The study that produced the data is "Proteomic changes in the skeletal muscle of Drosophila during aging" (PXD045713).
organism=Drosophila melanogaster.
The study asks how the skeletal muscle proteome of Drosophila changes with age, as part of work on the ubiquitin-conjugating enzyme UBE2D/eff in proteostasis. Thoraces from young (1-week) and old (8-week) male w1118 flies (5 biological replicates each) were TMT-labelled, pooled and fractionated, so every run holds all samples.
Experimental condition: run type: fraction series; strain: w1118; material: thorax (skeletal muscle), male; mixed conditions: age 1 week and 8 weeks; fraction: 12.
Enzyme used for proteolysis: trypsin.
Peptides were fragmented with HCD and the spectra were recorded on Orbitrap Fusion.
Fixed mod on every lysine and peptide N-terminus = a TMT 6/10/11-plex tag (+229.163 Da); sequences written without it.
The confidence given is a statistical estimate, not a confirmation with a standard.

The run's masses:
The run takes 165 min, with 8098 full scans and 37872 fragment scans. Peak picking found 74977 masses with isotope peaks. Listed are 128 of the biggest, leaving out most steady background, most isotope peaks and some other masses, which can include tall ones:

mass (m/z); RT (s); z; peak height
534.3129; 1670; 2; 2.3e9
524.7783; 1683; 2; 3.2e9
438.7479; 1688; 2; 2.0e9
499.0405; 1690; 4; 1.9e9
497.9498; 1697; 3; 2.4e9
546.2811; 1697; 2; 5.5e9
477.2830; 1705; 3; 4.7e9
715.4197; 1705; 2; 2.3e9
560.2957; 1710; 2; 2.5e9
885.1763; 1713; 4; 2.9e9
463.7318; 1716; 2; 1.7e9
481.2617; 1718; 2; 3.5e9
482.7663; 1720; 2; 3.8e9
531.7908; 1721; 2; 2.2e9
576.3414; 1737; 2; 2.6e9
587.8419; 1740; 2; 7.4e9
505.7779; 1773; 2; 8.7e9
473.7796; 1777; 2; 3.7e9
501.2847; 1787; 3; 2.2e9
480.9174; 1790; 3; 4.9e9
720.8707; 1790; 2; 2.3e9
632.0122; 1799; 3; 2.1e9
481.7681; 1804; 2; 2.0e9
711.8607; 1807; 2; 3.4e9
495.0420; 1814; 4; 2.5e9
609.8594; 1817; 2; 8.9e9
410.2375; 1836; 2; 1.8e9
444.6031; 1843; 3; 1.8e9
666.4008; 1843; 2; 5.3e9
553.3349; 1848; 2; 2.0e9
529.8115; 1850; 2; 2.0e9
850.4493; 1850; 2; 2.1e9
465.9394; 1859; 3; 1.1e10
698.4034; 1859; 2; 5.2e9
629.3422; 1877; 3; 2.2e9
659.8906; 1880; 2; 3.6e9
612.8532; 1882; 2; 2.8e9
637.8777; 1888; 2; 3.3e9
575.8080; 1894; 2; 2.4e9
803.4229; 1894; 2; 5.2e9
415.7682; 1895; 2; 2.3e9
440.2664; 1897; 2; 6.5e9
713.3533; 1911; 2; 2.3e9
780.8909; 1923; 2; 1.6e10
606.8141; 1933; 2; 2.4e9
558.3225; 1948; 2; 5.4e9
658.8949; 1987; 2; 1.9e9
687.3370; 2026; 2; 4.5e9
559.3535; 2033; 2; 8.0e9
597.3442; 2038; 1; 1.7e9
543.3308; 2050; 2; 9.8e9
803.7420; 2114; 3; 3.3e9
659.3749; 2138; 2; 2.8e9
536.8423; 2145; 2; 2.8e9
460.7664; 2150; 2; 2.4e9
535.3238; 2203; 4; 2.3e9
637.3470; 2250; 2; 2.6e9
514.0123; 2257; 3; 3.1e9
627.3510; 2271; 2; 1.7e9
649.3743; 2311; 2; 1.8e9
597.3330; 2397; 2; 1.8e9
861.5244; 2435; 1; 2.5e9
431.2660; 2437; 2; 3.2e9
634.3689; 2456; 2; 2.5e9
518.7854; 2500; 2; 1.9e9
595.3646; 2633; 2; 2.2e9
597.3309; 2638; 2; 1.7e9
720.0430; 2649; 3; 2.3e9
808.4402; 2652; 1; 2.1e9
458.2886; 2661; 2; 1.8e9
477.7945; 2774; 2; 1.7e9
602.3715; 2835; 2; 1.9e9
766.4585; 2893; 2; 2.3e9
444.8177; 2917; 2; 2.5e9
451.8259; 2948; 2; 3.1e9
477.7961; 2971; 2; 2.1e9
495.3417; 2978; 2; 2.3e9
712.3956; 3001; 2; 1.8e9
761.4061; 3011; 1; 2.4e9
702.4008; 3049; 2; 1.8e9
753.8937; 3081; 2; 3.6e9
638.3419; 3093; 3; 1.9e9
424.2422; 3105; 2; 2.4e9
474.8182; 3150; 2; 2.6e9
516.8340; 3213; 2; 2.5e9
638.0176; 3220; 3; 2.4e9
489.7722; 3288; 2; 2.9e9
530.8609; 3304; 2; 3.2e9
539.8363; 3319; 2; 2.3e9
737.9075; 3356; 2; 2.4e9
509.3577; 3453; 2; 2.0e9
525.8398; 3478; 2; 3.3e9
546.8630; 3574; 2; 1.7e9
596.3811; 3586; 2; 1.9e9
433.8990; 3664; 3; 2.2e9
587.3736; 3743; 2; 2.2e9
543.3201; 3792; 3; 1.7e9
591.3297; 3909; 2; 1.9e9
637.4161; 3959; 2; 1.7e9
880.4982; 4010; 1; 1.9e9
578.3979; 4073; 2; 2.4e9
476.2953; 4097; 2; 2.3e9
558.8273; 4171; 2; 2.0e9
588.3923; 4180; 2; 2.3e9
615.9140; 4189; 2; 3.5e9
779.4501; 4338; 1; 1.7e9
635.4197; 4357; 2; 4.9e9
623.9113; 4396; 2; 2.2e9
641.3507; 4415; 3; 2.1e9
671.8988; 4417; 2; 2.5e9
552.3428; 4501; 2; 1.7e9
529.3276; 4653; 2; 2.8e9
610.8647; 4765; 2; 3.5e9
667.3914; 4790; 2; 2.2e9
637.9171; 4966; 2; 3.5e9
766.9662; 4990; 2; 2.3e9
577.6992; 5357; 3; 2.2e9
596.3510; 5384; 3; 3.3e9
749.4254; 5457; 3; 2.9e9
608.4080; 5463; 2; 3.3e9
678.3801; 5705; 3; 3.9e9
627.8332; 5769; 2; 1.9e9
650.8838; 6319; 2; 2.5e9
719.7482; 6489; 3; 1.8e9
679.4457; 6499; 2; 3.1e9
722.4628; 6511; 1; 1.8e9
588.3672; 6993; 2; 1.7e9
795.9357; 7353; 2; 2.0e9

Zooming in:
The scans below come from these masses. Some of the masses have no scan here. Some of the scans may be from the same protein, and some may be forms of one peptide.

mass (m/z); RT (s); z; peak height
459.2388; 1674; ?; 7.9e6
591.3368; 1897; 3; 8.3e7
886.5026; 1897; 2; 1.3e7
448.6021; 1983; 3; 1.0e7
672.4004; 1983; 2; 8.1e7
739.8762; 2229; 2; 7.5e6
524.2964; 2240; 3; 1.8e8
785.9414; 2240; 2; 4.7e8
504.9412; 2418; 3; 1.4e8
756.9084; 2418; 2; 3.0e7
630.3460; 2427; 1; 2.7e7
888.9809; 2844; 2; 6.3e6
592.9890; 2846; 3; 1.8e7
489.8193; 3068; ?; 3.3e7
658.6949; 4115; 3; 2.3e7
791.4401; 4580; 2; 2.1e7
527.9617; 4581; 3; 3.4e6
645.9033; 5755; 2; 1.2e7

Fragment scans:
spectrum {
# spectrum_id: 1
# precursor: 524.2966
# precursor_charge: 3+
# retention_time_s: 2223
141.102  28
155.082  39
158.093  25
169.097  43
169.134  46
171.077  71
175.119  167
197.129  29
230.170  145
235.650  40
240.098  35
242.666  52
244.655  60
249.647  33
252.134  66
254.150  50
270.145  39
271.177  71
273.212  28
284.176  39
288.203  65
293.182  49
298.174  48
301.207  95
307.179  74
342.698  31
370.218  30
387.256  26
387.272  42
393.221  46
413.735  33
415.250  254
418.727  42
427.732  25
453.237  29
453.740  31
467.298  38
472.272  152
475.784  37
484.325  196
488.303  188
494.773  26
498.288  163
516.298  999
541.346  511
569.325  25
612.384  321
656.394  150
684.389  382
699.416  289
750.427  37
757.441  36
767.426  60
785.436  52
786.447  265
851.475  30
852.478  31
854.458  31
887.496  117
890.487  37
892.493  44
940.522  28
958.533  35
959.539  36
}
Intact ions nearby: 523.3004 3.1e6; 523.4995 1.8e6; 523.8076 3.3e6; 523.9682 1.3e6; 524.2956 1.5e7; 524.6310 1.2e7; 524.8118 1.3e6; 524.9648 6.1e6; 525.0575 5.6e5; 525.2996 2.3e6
Sequence: ANTPATSSAGPVLR
Estimated confidence: 99%
From: Cyclope, isoform A (cype, Q9VMS1)
Interpreted peaks: 141.102 -> int(PA-CO), 155.082 -> int(GP), 158.093 -> y1-NH3, 169.097 -> int(PA), 169.134 -> int(PV-CO), 175.119 -> y1, 197.129 -> int(PV), 230.170 -> tag ion, 242.666 -> y4++, 252.134 -> int(TPA-H2O), 254.150 -> int(GPV), 270.145 -> int(TPA), 271.177 -> y5++, 273.212 -> a1, 288.203 -> y2, 301.207 -> b1, 387.256 -> a2, 387.272 -> y3, 415.250 -> b2, 467.298 -> y4-NH3, 484.325 -> y4, 488.303 -> a3, 498.288 -> b3-H2O, 516.298 -> b3, 541.346 -> y5, 612.384 -> y6, 656.394 -> a5, 684.389 -> b5, 699.416 -> y7, 757.441 -> a6, 767.426 -> b6-H2O, 785.436 -> b6, 786.447 -> y8, 854.458 -> b7-H2O, 887.496 -> y9, 940.522 -> y10-H2O, 958.533 -> y10, 959.539 -> y10 isotope

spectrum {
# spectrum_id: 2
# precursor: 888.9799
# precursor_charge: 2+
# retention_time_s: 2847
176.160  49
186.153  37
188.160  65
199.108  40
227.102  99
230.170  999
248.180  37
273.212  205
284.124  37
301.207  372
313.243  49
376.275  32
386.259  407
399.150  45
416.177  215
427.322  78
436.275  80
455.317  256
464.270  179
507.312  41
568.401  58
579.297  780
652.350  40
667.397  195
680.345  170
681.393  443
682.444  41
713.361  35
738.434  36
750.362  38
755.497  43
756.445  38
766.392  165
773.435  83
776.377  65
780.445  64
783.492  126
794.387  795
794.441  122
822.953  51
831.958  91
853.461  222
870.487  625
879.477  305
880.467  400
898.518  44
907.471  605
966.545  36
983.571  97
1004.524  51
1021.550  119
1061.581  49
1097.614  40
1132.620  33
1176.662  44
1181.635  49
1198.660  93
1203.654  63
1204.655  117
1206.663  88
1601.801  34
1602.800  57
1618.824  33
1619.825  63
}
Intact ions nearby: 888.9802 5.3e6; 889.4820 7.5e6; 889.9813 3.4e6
Sequence: AYDTNLPKPEGN
Estimated confidence: 99%
From: Phospholipid-transporting ATPase (CG42321-RH, D0Z766)
Interpreted peaks: 199.108 -> int(PE-CO), 227.102 -> int(PE), 230.170 -> tag ion, 273.212 -> a1, 284.124 -> int(PEG), 301.207 -> b1, 399.150 -> y4-NH3, 416.177 -> y4, 427.322 -> int(PK-CO), 436.275 -> a2, 455.317 -> int(PK), 464.270 -> b2, 568.401 -> int(LPK), 579.297 -> b3, 652.350 -> a4, 680.345 -> b4, 681.393 -> b8++, 682.444 -> int(NLPK), 738.434 -> int(PKPEG), 766.392 -> a5, 773.435 -> y5, 776.377 -> b5-H2O, 794.387 -> b5, 794.441 -> b10++, 822.953 -> b11++, 853.461 -> y6-NH3, 870.487 -> y6, 879.477 -> a6, 880.467 -> p-NH3++, 907.471 -> b6, 966.545 -> y7-NH3, 983.571 -> y7, 1004.524 -> b7, 1097.614 -> y8, 1181.635 -> y9-NH3, 1198.660 -> y9

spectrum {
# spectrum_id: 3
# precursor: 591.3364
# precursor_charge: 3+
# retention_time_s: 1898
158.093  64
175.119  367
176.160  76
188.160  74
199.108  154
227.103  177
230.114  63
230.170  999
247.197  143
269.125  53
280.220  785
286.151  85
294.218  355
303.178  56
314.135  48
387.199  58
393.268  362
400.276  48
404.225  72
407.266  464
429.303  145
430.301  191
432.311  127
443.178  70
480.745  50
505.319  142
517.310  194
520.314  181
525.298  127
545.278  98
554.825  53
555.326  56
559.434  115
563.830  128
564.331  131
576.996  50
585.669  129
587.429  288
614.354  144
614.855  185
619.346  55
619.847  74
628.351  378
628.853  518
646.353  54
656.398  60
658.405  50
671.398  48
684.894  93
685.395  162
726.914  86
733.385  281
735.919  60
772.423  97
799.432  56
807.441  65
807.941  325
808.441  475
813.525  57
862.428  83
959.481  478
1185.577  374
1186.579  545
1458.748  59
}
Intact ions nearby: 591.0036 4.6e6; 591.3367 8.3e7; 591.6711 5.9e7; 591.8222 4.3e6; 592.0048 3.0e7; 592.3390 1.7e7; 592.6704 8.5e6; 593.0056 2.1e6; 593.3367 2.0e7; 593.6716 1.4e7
Sequence: KPEPESELTQR
Estimated confidence: 99%
From: Sarcomere length short, isoform B (sals, Q9VGN4)
Interpreted peaks: 158.093 -> y1-NH3, 175.119 -> y1, 199.108 -> int(PE-CO), 227.103 -> int(PE), 230.114 -> int(TQ), 230.170 -> tag ion, 286.151 -> y2-NH3, 294.218 -> b1++, 303.178 -> y2, 314.135 -> int(PES), 387.199 -> y3-NH3, 404.225 -> y3, 407.266 -> b3++, 443.178 -> int(EPES), 517.310 -> y4, 520.314 -> b5++, 554.825 -> b6-H2O++, 555.326 -> b6-H2O++ isotope, 559.434 -> a1, 563.830 -> b6++, 564.331 -> b6++ isotope, 587.429 -> b1, 619.346 -> b7-H2O++, 619.847 -> b7-H2O++ isotope, 628.351 -> b7++, 628.853 -> b7++ isotope, 646.353 -> y5, 684.894 -> b8++, 733.385 -> y6, 813.525 -> b3, 862.428 -> y7, 959.481 -> y8, 1185.577 -> y10, 1186.579 -> y10 isotope

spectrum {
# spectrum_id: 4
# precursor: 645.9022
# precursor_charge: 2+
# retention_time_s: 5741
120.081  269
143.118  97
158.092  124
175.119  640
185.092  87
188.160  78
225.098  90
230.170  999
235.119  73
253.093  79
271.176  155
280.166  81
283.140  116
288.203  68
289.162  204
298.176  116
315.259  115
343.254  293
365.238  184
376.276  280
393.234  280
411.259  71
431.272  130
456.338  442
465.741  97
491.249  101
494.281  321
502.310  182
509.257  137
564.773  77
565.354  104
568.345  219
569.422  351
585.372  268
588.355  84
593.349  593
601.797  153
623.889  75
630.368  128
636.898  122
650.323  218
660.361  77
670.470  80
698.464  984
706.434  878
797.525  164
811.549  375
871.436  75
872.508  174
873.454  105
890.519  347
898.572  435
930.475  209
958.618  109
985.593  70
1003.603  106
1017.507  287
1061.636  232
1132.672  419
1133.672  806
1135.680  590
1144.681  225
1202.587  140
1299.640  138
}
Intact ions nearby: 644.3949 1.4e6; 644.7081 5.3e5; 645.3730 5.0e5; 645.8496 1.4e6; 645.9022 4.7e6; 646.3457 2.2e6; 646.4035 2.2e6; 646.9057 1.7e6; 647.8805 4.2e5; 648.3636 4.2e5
Sequence: YTVLPSILR
Estimated confidence: 99%
From: RH23112p (JhI-26, Q8IGH1)
Interpreted peaks: 158.092 -> y1-NH3, 175.119 -> y1, 185.092 -> int(PS), 230.170 -> tag ion, 271.176 -> y2-NH3, 280.166 -> int(LPS-H2O), 288.203 -> y2, 298.176 -> int(LPS), 365.238 -> a1, 393.234 -> b1, 411.259 -> int(TVLP), 494.281 -> b2, 565.354 -> a3, 568.345 -> y5-NH3, 585.372 -> y5, 593.349 -> b3, 636.898 -> p-H2O++, 706.434 -> b4, 797.525 -> y7, 872.508 -> b6-H2O, 890.519 -> b6, 898.572 -> y8, 985.593 -> b7-H2O, 1003.603 -> b7

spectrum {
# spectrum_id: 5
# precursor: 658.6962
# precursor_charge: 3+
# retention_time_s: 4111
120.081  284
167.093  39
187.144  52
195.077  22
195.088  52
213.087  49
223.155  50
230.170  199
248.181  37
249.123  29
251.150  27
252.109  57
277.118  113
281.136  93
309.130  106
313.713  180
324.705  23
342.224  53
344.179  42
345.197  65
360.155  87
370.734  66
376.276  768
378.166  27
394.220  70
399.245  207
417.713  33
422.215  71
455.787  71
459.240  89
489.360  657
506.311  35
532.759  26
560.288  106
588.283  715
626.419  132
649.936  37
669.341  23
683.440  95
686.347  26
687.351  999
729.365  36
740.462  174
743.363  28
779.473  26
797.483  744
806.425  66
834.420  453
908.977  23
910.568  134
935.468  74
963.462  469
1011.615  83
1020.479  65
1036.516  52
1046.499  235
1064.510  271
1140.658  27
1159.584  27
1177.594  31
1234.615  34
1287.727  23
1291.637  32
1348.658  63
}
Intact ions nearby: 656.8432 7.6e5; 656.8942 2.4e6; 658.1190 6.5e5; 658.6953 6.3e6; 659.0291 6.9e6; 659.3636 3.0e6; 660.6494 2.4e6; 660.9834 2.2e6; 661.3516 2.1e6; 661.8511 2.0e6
Sequence: DNEVFETIGGGHIK
Estimated confidence: 99%
From: GH27705p (CG5758, Q8MSH1)
Interpreted peaks: 120.081 -> imm F, 167.093 -> int(GH-CO), 195.088 -> int(GH), 223.155 -> int(HI-CO), 230.170 -> tag ion, 249.123 -> int(FE-CO), 251.150 -> int(HI), 252.109 -> int(GGH), 277.118 -> int(FE), 309.130 -> int(GGGH), 313.713 -> y3++, 342.224 -> y4++, 344.179 -> int(ETI), 345.197 -> b1, 360.155 -> int(FET-H2O), 370.734 -> y5++, 376.276 -> y1, 378.166 -> int(FET), 399.245 -> y6++, 455.787 -> y7++, 459.240 -> b2, 489.360 -> y2, 506.311 -> y8++, 560.288 -> a3, 588.283 -> b3, 626.419 -> y3, 669.341 -> b4-H2O, 683.440 -> y4, 687.351 -> b4, 740.462 -> y5, 743.363 -> b12++, 797.483 -> y6, 806.425 -> a5, 834.420 -> b5, 910.568 -> y7, 935.468 -> a6, 963.462 -> b6, 1011.615 -> y8, 1036.516 -> a7, 1046.499 -> b7-H2O, 1064.510 -> b7, 1140.658 -> y9, 1159.584 -> b8-H2O, 1177.594 -> b8, 1234.615 -> b9, 1287.727 -> y10, 1291.637 -> b10, 1348.658 -> b11

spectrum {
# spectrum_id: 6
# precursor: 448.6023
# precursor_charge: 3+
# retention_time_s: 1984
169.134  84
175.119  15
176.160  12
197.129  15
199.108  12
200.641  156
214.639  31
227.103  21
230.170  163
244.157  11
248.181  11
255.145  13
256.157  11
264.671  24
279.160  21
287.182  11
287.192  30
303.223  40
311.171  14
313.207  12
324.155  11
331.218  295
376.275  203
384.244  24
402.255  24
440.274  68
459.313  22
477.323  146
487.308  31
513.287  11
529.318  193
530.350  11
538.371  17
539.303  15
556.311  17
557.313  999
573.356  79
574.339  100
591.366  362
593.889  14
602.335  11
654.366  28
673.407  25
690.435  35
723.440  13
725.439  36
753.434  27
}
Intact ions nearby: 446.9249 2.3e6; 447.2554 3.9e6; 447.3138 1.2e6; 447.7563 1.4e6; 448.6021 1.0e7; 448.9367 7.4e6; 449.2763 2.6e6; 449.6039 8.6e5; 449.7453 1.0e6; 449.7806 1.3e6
Sequence: TPEPVNTK
Estimated confidence: 99%
From: Sarcomere length short, isoform B (sals, Q9VGN4)
Interpreted peaks: 169.134 -> int(PV-CO), 197.129 -> int(PV), 199.108 -> int(PE-CO), 227.103 -> int(PE), 230.170 -> tag ion, 287.182 -> y3-H2O++, 303.223 -> a1, 311.171 -> int(PVN), 324.155 -> int(PEP), 331.218 -> b1, 376.275 -> y1, 459.313 -> y2-H2O, 477.323 -> y2, 529.318 -> a3, 539.303 -> b3-H2O, 557.313 -> b3, 573.356 -> y3-H2O, 574.339 -> y3-NH3, 591.366 -> y3, 654.366 -> b4, 673.407 -> y4-NH3, 690.435 -> y4, 725.439 -> a5, 753.434 -> b5

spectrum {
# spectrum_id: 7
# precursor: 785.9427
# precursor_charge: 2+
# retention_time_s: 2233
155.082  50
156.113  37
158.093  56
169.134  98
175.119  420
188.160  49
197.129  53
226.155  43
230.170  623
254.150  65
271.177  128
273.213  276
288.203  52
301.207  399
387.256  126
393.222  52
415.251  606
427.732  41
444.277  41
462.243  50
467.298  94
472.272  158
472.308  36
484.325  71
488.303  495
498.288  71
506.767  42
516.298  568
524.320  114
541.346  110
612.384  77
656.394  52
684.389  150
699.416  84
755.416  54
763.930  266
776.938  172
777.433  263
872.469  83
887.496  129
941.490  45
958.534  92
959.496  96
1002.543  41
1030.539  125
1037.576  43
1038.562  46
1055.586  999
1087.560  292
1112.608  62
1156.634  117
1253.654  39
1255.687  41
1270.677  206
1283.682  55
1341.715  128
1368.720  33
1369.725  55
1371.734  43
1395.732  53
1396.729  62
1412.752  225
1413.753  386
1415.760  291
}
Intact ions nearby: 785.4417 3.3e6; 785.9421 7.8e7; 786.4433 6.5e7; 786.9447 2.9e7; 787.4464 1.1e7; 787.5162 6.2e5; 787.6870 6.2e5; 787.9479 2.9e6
Same neutral mass as scan 1, at another charge and at about the same time. The peaks in common include that scan's y1, y2, y4, y5, y6, y7, y9 and y10.
Sequence: ANTPATSSAGPVLR
Estimated confidence: 99%
From: Cyclope, isoform A (cype, Q9VMS1)
Interpreted peaks: 155.082 -> int(GP), 158.093 -> y1-NH3, 169.134 -> int(PV-CO), 175.119 -> y1, 197.129 -> int(PV), 230.170 -> tag ion, 254.150 -> int(GPV), 271.177 -> y2-NH3, 273.213 -> a1, 288.203 -> y2, 301.207 -> b1, 387.256 -> a2, 415.251 -> b2, 467.298 -> y4-NH3, 484.325 -> y4, 488.303 -> a3, 498.288 -> b3-H2O, 516.298 -> b3, 524.320 -> y5-NH3, 541.346 -> y5, 612.384 -> y6, 656.394 -> a5, 684.389 -> b5, 699.416 -> y7, 776.938 -> p-H2O++, 777.433 -> p-NH3++, 872.469 -> b7, 887.496 -> y9, 941.490 -> b8-H2O, 958.534 -> y10, 959.496 -> b8, 1002.543 -> a9, 1030.539 -> b9, 1037.576 -> y11-H2O, 1038.562 -> y11-NH3, 1055.586 -> y11, 1087.560 -> b10, 1156.634 -> y12, 1253.654 -> y13-NH3, 1255.687 -> a12, 1270.677 -> y13, 1283.682 -> b12

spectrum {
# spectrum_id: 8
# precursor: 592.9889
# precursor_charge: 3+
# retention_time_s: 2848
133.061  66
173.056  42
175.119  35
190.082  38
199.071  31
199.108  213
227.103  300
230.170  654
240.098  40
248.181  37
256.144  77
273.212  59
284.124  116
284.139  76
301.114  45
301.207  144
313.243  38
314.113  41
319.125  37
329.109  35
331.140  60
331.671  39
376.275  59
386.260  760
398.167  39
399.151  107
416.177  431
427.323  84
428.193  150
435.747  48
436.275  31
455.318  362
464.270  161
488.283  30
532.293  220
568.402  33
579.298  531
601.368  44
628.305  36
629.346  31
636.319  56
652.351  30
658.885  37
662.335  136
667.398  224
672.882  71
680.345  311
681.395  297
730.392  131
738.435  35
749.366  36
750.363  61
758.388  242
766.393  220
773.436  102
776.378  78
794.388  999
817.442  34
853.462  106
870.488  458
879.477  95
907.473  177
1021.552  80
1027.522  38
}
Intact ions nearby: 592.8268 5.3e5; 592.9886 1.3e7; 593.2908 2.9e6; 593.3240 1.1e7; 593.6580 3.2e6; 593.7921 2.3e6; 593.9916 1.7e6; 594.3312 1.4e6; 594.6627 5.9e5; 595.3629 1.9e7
The same neutral mass as scan 2, in a different charge state and at about the same time. Shared peaks include that scan's b3, b4, b5, b6, b8++, y4, y5 and y6.
Sequence: AYDTNLPKPEGN
Estimated confidence: 99%
From: Phospholipid-transporting ATPase (CG42321-RH, D0Z766)
Interpreted peaks: 133.061 -> y1, 173.056 -> y2-NH3, 190.082 -> y2, 199.108 -> int(PE-CO), 227.103 -> int(PE), 230.170 -> tag ion, 273.212 -> a1, 284.124 -> int(PEG), 301.114 -> y3-H2O, 301.207 -> b1, 319.125 -> y3, 398.167 -> y4-H2O, 399.151 -> y4-NH3, 416.177 -> y4, 427.323 -> int(PK-CO), 435.747 -> y6++, 436.275 -> a2, 455.318 -> int(PK), 464.270 -> b2, 568.402 -> int(LPK), 579.298 -> b3, 652.351 -> a4, 662.335 -> b4-H2O, 672.882 -> b8-NH3++, 680.345 -> b4, 681.395 -> b8++, 738.435 -> int(PKPEG), 766.393 -> a5, 773.436 -> y5, 776.378 -> b5-H2O, 794.388 -> b5, 853.462 -> y6-NH3, 870.488 -> y6, 879.477 -> a6, 907.473 -> b6

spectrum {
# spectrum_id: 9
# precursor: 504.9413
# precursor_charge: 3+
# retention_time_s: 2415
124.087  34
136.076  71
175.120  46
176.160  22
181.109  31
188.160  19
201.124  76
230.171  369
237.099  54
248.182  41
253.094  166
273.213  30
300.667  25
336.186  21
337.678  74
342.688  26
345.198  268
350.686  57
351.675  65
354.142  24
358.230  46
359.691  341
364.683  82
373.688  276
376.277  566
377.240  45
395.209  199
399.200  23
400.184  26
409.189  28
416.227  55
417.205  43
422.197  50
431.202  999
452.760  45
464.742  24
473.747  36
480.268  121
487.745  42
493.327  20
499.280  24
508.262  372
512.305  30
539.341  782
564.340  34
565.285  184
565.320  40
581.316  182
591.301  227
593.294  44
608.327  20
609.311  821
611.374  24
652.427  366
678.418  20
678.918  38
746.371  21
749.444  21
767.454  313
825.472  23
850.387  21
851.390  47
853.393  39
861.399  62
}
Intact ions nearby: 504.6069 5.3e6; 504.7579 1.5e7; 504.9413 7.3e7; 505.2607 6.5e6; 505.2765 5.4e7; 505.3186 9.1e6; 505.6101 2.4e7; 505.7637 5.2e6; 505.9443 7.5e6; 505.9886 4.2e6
Sequence: DYTHDLYK
Estimated confidence: 99%
From: MIP05539p (Dmel\CG31195, Q8IN49)
Interpreted peaks: 136.076 -> imm Y, 230.171 -> tag ion, 253.094 -> int(HD), 345.198 -> b1, 354.142 -> int(THD), 364.683 -> b4-H2O++, 373.688 -> b4++, 376.277 -> y1, 422.197 -> b5-H2O++, 431.202 -> b5++, 452.760 -> y5++, 480.268 -> a2, 487.745 -> b6++, 508.262 -> b2, 539.341 -> y2, 581.316 -> a3, 591.301 -> b3-H2O, 609.311 -> b3, 652.427 -> y3, 746.371 -> b4, 749.444 -> y4-H2O, 767.454 -> y4, 861.399 -> b5

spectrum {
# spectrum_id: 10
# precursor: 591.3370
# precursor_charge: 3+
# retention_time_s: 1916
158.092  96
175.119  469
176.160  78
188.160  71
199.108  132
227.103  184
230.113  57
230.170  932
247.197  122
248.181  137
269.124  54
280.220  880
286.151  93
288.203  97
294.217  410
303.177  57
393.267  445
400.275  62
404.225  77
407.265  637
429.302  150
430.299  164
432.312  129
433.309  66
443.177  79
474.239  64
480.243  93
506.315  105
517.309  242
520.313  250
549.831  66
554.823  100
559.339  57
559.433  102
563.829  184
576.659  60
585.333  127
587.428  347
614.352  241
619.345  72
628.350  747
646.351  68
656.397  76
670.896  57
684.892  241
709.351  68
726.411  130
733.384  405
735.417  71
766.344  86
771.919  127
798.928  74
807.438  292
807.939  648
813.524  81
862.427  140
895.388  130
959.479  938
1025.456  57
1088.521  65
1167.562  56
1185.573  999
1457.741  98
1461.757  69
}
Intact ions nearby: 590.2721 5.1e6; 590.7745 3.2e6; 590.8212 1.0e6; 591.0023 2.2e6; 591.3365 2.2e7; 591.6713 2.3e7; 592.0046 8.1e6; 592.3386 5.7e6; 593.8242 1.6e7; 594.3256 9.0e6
Same precursor as scan 3 and at about the same time. The peaks in common include that scan's y2, y3, y4, y5, y6, y7, y8 and y10.
Sequence: KPEPESELTQR
Estimated confidence: 99%
From: Sarcomere length short, isoform B (sals, Q9VGN4)
Interpreted peaks: 158.092 -> y1-NH3, 175.119 -> y1, 199.108 -> int(PE-CO), 227.103 -> int(PE), 230.113 -> int(TQ), 230.170 -> tag ion, 286.151 -> y2-NH3, 294.217 -> b1++, 303.177 -> y2, 404.225 -> y3, 407.265 -> b3++, 443.177 -> int(EPES), 480.243 -> y8++, 517.309 -> y4, 520.313 -> b5++, 554.823 -> b6-H2O++, 559.433 -> a1, 563.829 -> b6++, 585.333 -> p-H2O+++, 587.428 -> b1, 619.345 -> b7-H2O++, 628.350 -> b7++, 646.351 -> y5, 684.892 -> b8++, 726.411 -> b9-H2O++, 733.384 -> y6, 735.417 -> b9++, 813.524 -> b3, 862.427 -> y7, 959.479 -> y8, 1088.521 -> y9, 1167.562 -> y10-H2O, 1185.573 -> y10

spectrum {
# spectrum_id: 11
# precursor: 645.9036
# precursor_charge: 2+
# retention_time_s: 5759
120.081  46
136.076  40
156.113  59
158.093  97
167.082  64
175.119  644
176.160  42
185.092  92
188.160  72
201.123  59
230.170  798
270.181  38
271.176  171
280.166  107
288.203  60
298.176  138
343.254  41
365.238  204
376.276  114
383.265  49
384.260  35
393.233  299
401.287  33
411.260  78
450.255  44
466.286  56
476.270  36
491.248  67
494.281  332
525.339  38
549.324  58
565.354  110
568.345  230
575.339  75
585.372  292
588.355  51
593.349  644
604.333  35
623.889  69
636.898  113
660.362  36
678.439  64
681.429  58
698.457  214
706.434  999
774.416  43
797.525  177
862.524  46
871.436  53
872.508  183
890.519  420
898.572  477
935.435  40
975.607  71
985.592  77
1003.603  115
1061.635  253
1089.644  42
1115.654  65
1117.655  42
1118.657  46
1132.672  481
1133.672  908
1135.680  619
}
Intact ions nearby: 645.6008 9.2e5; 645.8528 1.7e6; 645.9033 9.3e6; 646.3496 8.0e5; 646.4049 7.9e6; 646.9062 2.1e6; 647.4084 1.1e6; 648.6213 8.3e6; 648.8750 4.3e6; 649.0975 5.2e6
Same precursor as scan 4 and at about the same time. Recurring here: that scan's b4, b6, b7, y1, y2, y5, y7 and y8.
Sequence: YTVLPSILR
Estimated confidence: 99%
From: RH23112p (JhI-26, Q8IGH1)
Interpreted peaks: 136.076 -> imm Y, 158.093 -> y1-NH3, 167.082 -> int(PS-H2O), 175.119 -> y1, 185.092 -> int(PS), 201.123 -> int(TV), 230.170 -> tag ion, 271.176 -> y2-NH3, 280.166 -> int(LPS-H2O), 288.203 -> y2, 298.176 -> int(LPS), 365.238 -> a1, 384.260 -> y3-NH3, 393.233 -> b1, 401.287 -> y3, 411.260 -> int(TVLP), 466.286 -> a2, 476.270 -> b2-H2O, 494.281 -> b2, 565.354 -> a3, 568.345 -> y5-NH3, 575.339 -> b3-H2O, 585.372 -> y5, 593.349 -> b3, 636.898 -> p-H2O++, 678.439 -> a4, 681.429 -> y6-NH3, 698.457 -> y6, 706.434 -> b4, 797.525 -> y7, 862.524 -> a6, 872.508 -> b6-H2O, 890.519 -> b6, 898.572 -> y8, 975.607 -> a7, 985.592 -> b7-H2O, 1003.603 -> b7

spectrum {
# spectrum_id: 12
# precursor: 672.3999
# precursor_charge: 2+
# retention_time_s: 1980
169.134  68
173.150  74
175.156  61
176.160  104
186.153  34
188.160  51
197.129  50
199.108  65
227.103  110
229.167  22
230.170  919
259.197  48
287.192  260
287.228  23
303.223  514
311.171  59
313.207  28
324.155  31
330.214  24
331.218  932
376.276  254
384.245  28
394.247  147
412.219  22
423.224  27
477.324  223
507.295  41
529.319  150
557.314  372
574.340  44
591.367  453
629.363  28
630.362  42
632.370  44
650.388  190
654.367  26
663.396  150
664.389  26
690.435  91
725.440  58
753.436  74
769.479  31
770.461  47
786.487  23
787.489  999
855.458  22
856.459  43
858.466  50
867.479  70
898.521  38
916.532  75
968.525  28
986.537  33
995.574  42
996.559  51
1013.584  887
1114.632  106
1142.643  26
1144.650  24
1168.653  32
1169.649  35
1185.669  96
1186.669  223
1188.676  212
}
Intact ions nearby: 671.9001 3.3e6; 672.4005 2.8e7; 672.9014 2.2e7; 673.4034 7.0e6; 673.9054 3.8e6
Same neutral mass as scan 6, at another charge and at about the same time. Recurring here: that scan's b1, b3, b4, b5, y1, y2, y3 and y4.
Sequence: TPEPVNTK
Estimated confidence: 99%
From: Sarcomere length short, isoform B (sals, Q9VGN4)
Interpreted peaks: 169.134 -> int(PV-CO), 197.129 -> int(PV), 199.108 -> int(PE-CO), 227.103 -> int(PE), 230.170 -> tag ion, 303.223 -> a1, 311.171 -> int(PVN), 324.155 -> int(PEP), 331.218 -> b1, 376.276 -> y1, 394.247 -> y5++, 412.219 -> int(PVNT), 423.224 -> int(PEPV), 477.324 -> y2, 507.295 -> y7++, 529.319 -> a3, 557.314 -> b3, 574.340 -> y3-NH3, 591.367 -> y3, 654.367 -> b4, 663.396 -> p-H2O++, 690.435 -> y4, 725.440 -> a5, 753.436 -> b5, 769.479 -> y5-H2O, 770.461 -> y5-NH3, 787.489 -> y5, 867.479 -> b6, 898.521 -> y6-H2O, 916.532 -> y6, 968.525 -> b7, 995.574 -> y7-H2O, 996.559 -> y7-NH3, 1013.584 -> y7

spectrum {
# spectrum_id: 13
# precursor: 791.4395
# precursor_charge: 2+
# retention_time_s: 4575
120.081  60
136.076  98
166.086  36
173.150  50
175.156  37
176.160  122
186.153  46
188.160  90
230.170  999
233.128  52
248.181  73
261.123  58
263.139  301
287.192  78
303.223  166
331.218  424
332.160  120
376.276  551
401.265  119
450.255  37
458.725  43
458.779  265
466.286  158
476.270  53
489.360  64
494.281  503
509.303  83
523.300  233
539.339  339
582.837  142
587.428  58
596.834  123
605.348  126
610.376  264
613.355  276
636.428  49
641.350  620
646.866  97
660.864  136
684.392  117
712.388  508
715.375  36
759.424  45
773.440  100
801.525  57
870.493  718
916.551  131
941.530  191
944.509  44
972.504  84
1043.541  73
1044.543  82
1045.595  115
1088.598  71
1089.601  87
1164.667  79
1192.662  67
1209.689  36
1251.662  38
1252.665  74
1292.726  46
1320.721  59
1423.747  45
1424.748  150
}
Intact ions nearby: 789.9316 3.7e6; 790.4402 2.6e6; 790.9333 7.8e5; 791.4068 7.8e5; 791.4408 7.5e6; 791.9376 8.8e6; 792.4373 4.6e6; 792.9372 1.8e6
Sequence: TYFAPYAYK
Estimated confidence: 99%
From: MIP05539p (Dmel\CG31195, Q8IN49)
Interpreted peaks: 120.081 -> imm F, 136.076 -> imm Y, 230.170 -> tag ion, 233.128 -> int(PY-CO), 261.123 -> int(PY), 303.223 -> a1, 331.218 -> b1, 332.160 -> int(APY), 376.276 -> y1, 466.286 -> a2, 476.270 -> b2-H2O, 494.281 -> b2, 539.339 -> y2, 610.376 -> y3, 613.355 -> a3, 641.350 -> b3, 684.392 -> a4, 712.388 -> b4, 773.440 -> y4, 870.493 -> y5, 941.530 -> y6, 944.509 -> a6, 972.504 -> b6, 1043.541 -> b7, 1044.543 -> b7 isotope, 1088.598 -> y7, 1089.601 -> y7 isotope, 1251.662 -> y8

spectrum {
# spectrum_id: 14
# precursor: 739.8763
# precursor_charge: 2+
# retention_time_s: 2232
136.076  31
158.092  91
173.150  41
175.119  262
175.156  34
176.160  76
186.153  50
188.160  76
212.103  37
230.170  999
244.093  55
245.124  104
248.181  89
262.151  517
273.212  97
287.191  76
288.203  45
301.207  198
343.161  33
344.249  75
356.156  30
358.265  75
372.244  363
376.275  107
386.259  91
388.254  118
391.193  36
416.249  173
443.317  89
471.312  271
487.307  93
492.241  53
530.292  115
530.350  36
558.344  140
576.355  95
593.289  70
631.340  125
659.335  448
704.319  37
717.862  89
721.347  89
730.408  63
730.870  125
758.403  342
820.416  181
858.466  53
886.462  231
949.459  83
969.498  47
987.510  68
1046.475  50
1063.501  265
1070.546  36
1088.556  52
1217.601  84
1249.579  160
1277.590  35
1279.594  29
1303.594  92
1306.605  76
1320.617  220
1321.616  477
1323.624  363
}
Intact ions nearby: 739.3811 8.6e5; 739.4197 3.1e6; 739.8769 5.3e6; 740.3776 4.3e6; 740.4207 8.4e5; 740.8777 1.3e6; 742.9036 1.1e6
Sequence: WNEVQTTESR
Estimated confidence: 99%
From: LP19554p (Dmel\CG9864, Q494G1)
Interpreted peaks: 158.092 -> y1-NH3, 175.119 -> y1, 230.170 -> tag ion, 244.093 -> int(NE), 245.124 -> y2-NH3, 262.151 -> y2, 343.161 -> int(NEV), 388.254 -> a1, 391.193 -> y3, 416.249 -> b1, 492.241 -> y4, 530.292 -> b2, 593.289 -> y5, 631.340 -> a3, 659.335 -> b3, 704.319 -> y6-NH3, 721.347 -> y6, 730.408 -> a4, 730.870 -> p-H2O++, 758.403 -> b4, 820.416 -> y7, 858.466 -> a5, 886.462 -> b5, 949.459 -> y8, 969.498 -> b6-H2O, 987.510 -> b6, 1046.475 -> y9-NH3, 1063.501 -> y9, 1070.546 -> b7-H2O, 1088.556 -> b7, 1217.601 -> b8

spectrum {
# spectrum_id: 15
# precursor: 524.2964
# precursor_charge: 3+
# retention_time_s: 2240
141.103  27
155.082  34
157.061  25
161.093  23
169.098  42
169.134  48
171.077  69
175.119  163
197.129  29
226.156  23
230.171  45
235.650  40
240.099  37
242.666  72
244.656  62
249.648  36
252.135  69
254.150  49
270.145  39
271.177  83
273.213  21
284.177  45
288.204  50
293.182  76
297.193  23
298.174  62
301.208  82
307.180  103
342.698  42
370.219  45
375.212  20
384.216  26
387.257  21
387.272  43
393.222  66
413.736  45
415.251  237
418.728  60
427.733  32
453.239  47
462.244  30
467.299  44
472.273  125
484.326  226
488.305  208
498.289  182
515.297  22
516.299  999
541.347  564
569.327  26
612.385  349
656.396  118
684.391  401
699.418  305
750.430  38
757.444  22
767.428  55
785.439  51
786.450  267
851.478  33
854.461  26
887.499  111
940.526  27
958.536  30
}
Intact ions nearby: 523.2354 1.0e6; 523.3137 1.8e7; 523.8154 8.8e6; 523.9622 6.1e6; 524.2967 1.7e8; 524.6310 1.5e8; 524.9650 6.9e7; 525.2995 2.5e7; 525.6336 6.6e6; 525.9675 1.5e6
The same precursor as scan 1 and at about the same time. Shared peaks include that scan's y4++, y5, y5++, y6, y7, y8, y9 and y10.
Sequence: ANTPATSSAGPVLR
Estimated confidence: 99%
From: Cyclope, isoform A (cype, Q9VMS1)
Interpreted peaks: 141.103 -> int(PA-CO), 155.082 -> int(GP), 169.098 -> int(PA), 169.134 -> int(PV-CO), 175.119 -> y1, 197.129 -> int(PV), 230.171 -> tag ion, 242.666 -> y4++, 252.135 -> int(TPA-H2O), 254.150 -> int(GPV), 270.145 -> int(TPA), 271.177 -> y5++, 273.213 -> a1, 288.204 -> y2, 301.208 -> b1, 387.257 -> a2, 387.272 -> y3, 415.251 -> b2, 467.299 -> y4-NH3, 484.326 -> y4, 488.305 -> a3, 498.289 -> b3-H2O, 516.299 -> b3, 541.347 -> y5, 612.385 -> y6, 656.396 -> a5, 684.391 -> b5, 699.418 -> y7, 757.444 -> a6, 767.428 -> b6-H2O, 785.439 -> b6, 786.450 -> y8, 854.461 -> b7-H2O, 887.499 -> y9, 940.526 -> y10-H2O, 958.536 -> y10

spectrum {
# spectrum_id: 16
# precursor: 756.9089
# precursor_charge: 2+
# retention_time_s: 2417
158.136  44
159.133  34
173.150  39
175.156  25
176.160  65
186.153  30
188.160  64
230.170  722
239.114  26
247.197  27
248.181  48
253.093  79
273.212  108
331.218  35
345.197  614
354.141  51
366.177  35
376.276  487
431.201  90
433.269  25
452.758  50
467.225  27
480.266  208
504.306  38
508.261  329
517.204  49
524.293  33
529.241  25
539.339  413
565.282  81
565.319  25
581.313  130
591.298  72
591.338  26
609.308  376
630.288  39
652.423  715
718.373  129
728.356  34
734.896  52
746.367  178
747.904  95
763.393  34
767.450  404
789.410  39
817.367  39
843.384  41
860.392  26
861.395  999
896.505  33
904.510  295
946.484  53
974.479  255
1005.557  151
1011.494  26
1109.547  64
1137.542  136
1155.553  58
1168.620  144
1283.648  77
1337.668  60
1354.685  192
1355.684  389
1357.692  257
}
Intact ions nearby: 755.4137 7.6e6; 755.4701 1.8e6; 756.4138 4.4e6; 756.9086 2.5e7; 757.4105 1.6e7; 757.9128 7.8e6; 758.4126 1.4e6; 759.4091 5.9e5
The same neutral mass as scan 9, in a different charge state and at about the same time. The peaks in common include scan 9's b4, b5, b5++, y1, y2, y3, y4 and y5++.
Sequence: DYTHDLYK
Estimated confidence: 99%
From: MIP05539p (Dmel\CG31195, Q8IN49)
Interpreted peaks: 230.170 -> tag ion, 239.114 -> int(TH), 253.093 -> int(HD), 345.197 -> b1, 354.141 -> int(THD), 366.177 -> int(HDL), 376.276 -> y1, 431.201 -> b5++, 452.758 -> y5++, 467.225 -> int(THDL), 480.266 -> a2, 508.261 -> b2, 517.204 -> int(YTHD), 529.241 -> int(HDLY), 539.339 -> y2, 581.313 -> a3, 591.298 -> b3-H2O, 609.308 -> b3, 652.423 -> y3, 718.373 -> a4, 728.356 -> b4-H2O, 746.367 -> b4, 747.904 -> p-H2O++, 767.450 -> y4, 843.384 -> b5-H2O, 861.395 -> b5, 904.510 -> y5, 946.484 -> a6, 974.479 -> b6, 1005.557 -> y6, 1109.547 -> a7, 1137.542 -> b7, 1168.620 -> y7

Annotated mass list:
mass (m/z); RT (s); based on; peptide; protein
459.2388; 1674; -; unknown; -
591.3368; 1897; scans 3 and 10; KPEPESELTQR; sals
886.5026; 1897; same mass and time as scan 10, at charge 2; KPEPESELTQR; sals
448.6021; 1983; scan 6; TPEPVNTK; sals
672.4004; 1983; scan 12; TPEPVNTK; sals
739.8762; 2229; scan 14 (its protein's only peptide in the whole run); WNEVQTTESR; LP19554p (Q494G1) (rests on one peptide)
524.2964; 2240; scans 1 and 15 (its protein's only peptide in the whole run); ANTPATSSAGPVLR; cype (rests on one peptide)
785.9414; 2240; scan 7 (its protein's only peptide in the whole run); ANTPATSSAGPVLR; cype (rests on one peptide)
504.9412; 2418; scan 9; DYTHDLYK; MIP05539p (Q8IN49)
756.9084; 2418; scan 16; DYTHDLYK; MIP05539p (Q8IN49)
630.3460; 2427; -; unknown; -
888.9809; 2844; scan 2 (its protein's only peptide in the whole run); AYDTNLPKPEGN; Phospholipid-transporting ATPase (D0Z766) (rests on one peptide)
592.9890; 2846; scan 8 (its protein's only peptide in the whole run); AYDTNLPKPEGN; Phospholipid-transporting ATPase (D0Z766) (rests on one peptide)
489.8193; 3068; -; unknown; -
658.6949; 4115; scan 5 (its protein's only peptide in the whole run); DNEVFETIGGGHIK; GH27705p (Q8MSH1) (rests on one peptide)
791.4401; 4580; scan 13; TYFAPYAYK; MIP05539p (Q8IN49)
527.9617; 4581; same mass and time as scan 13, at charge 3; TYFAPYAYK; MIP05539p (Q8IN49)
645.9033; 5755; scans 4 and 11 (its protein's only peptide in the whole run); YTVLPSILR; JhI-26 (rests on one peptide)

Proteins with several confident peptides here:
- Scans 3, 6, 10 and 12: 2 peptides of Sarcomere length short, isoform B (sals, Q9VGN4). These scans cover residues 115-122 and 223-233 of its 935 residues.
- Scans 9, 13 and 16: 2 peptides of MIP05539p (Dmel\CG31195, Q8IN49). These scans cover residues 206-213 and 556-564 of its 807 residues.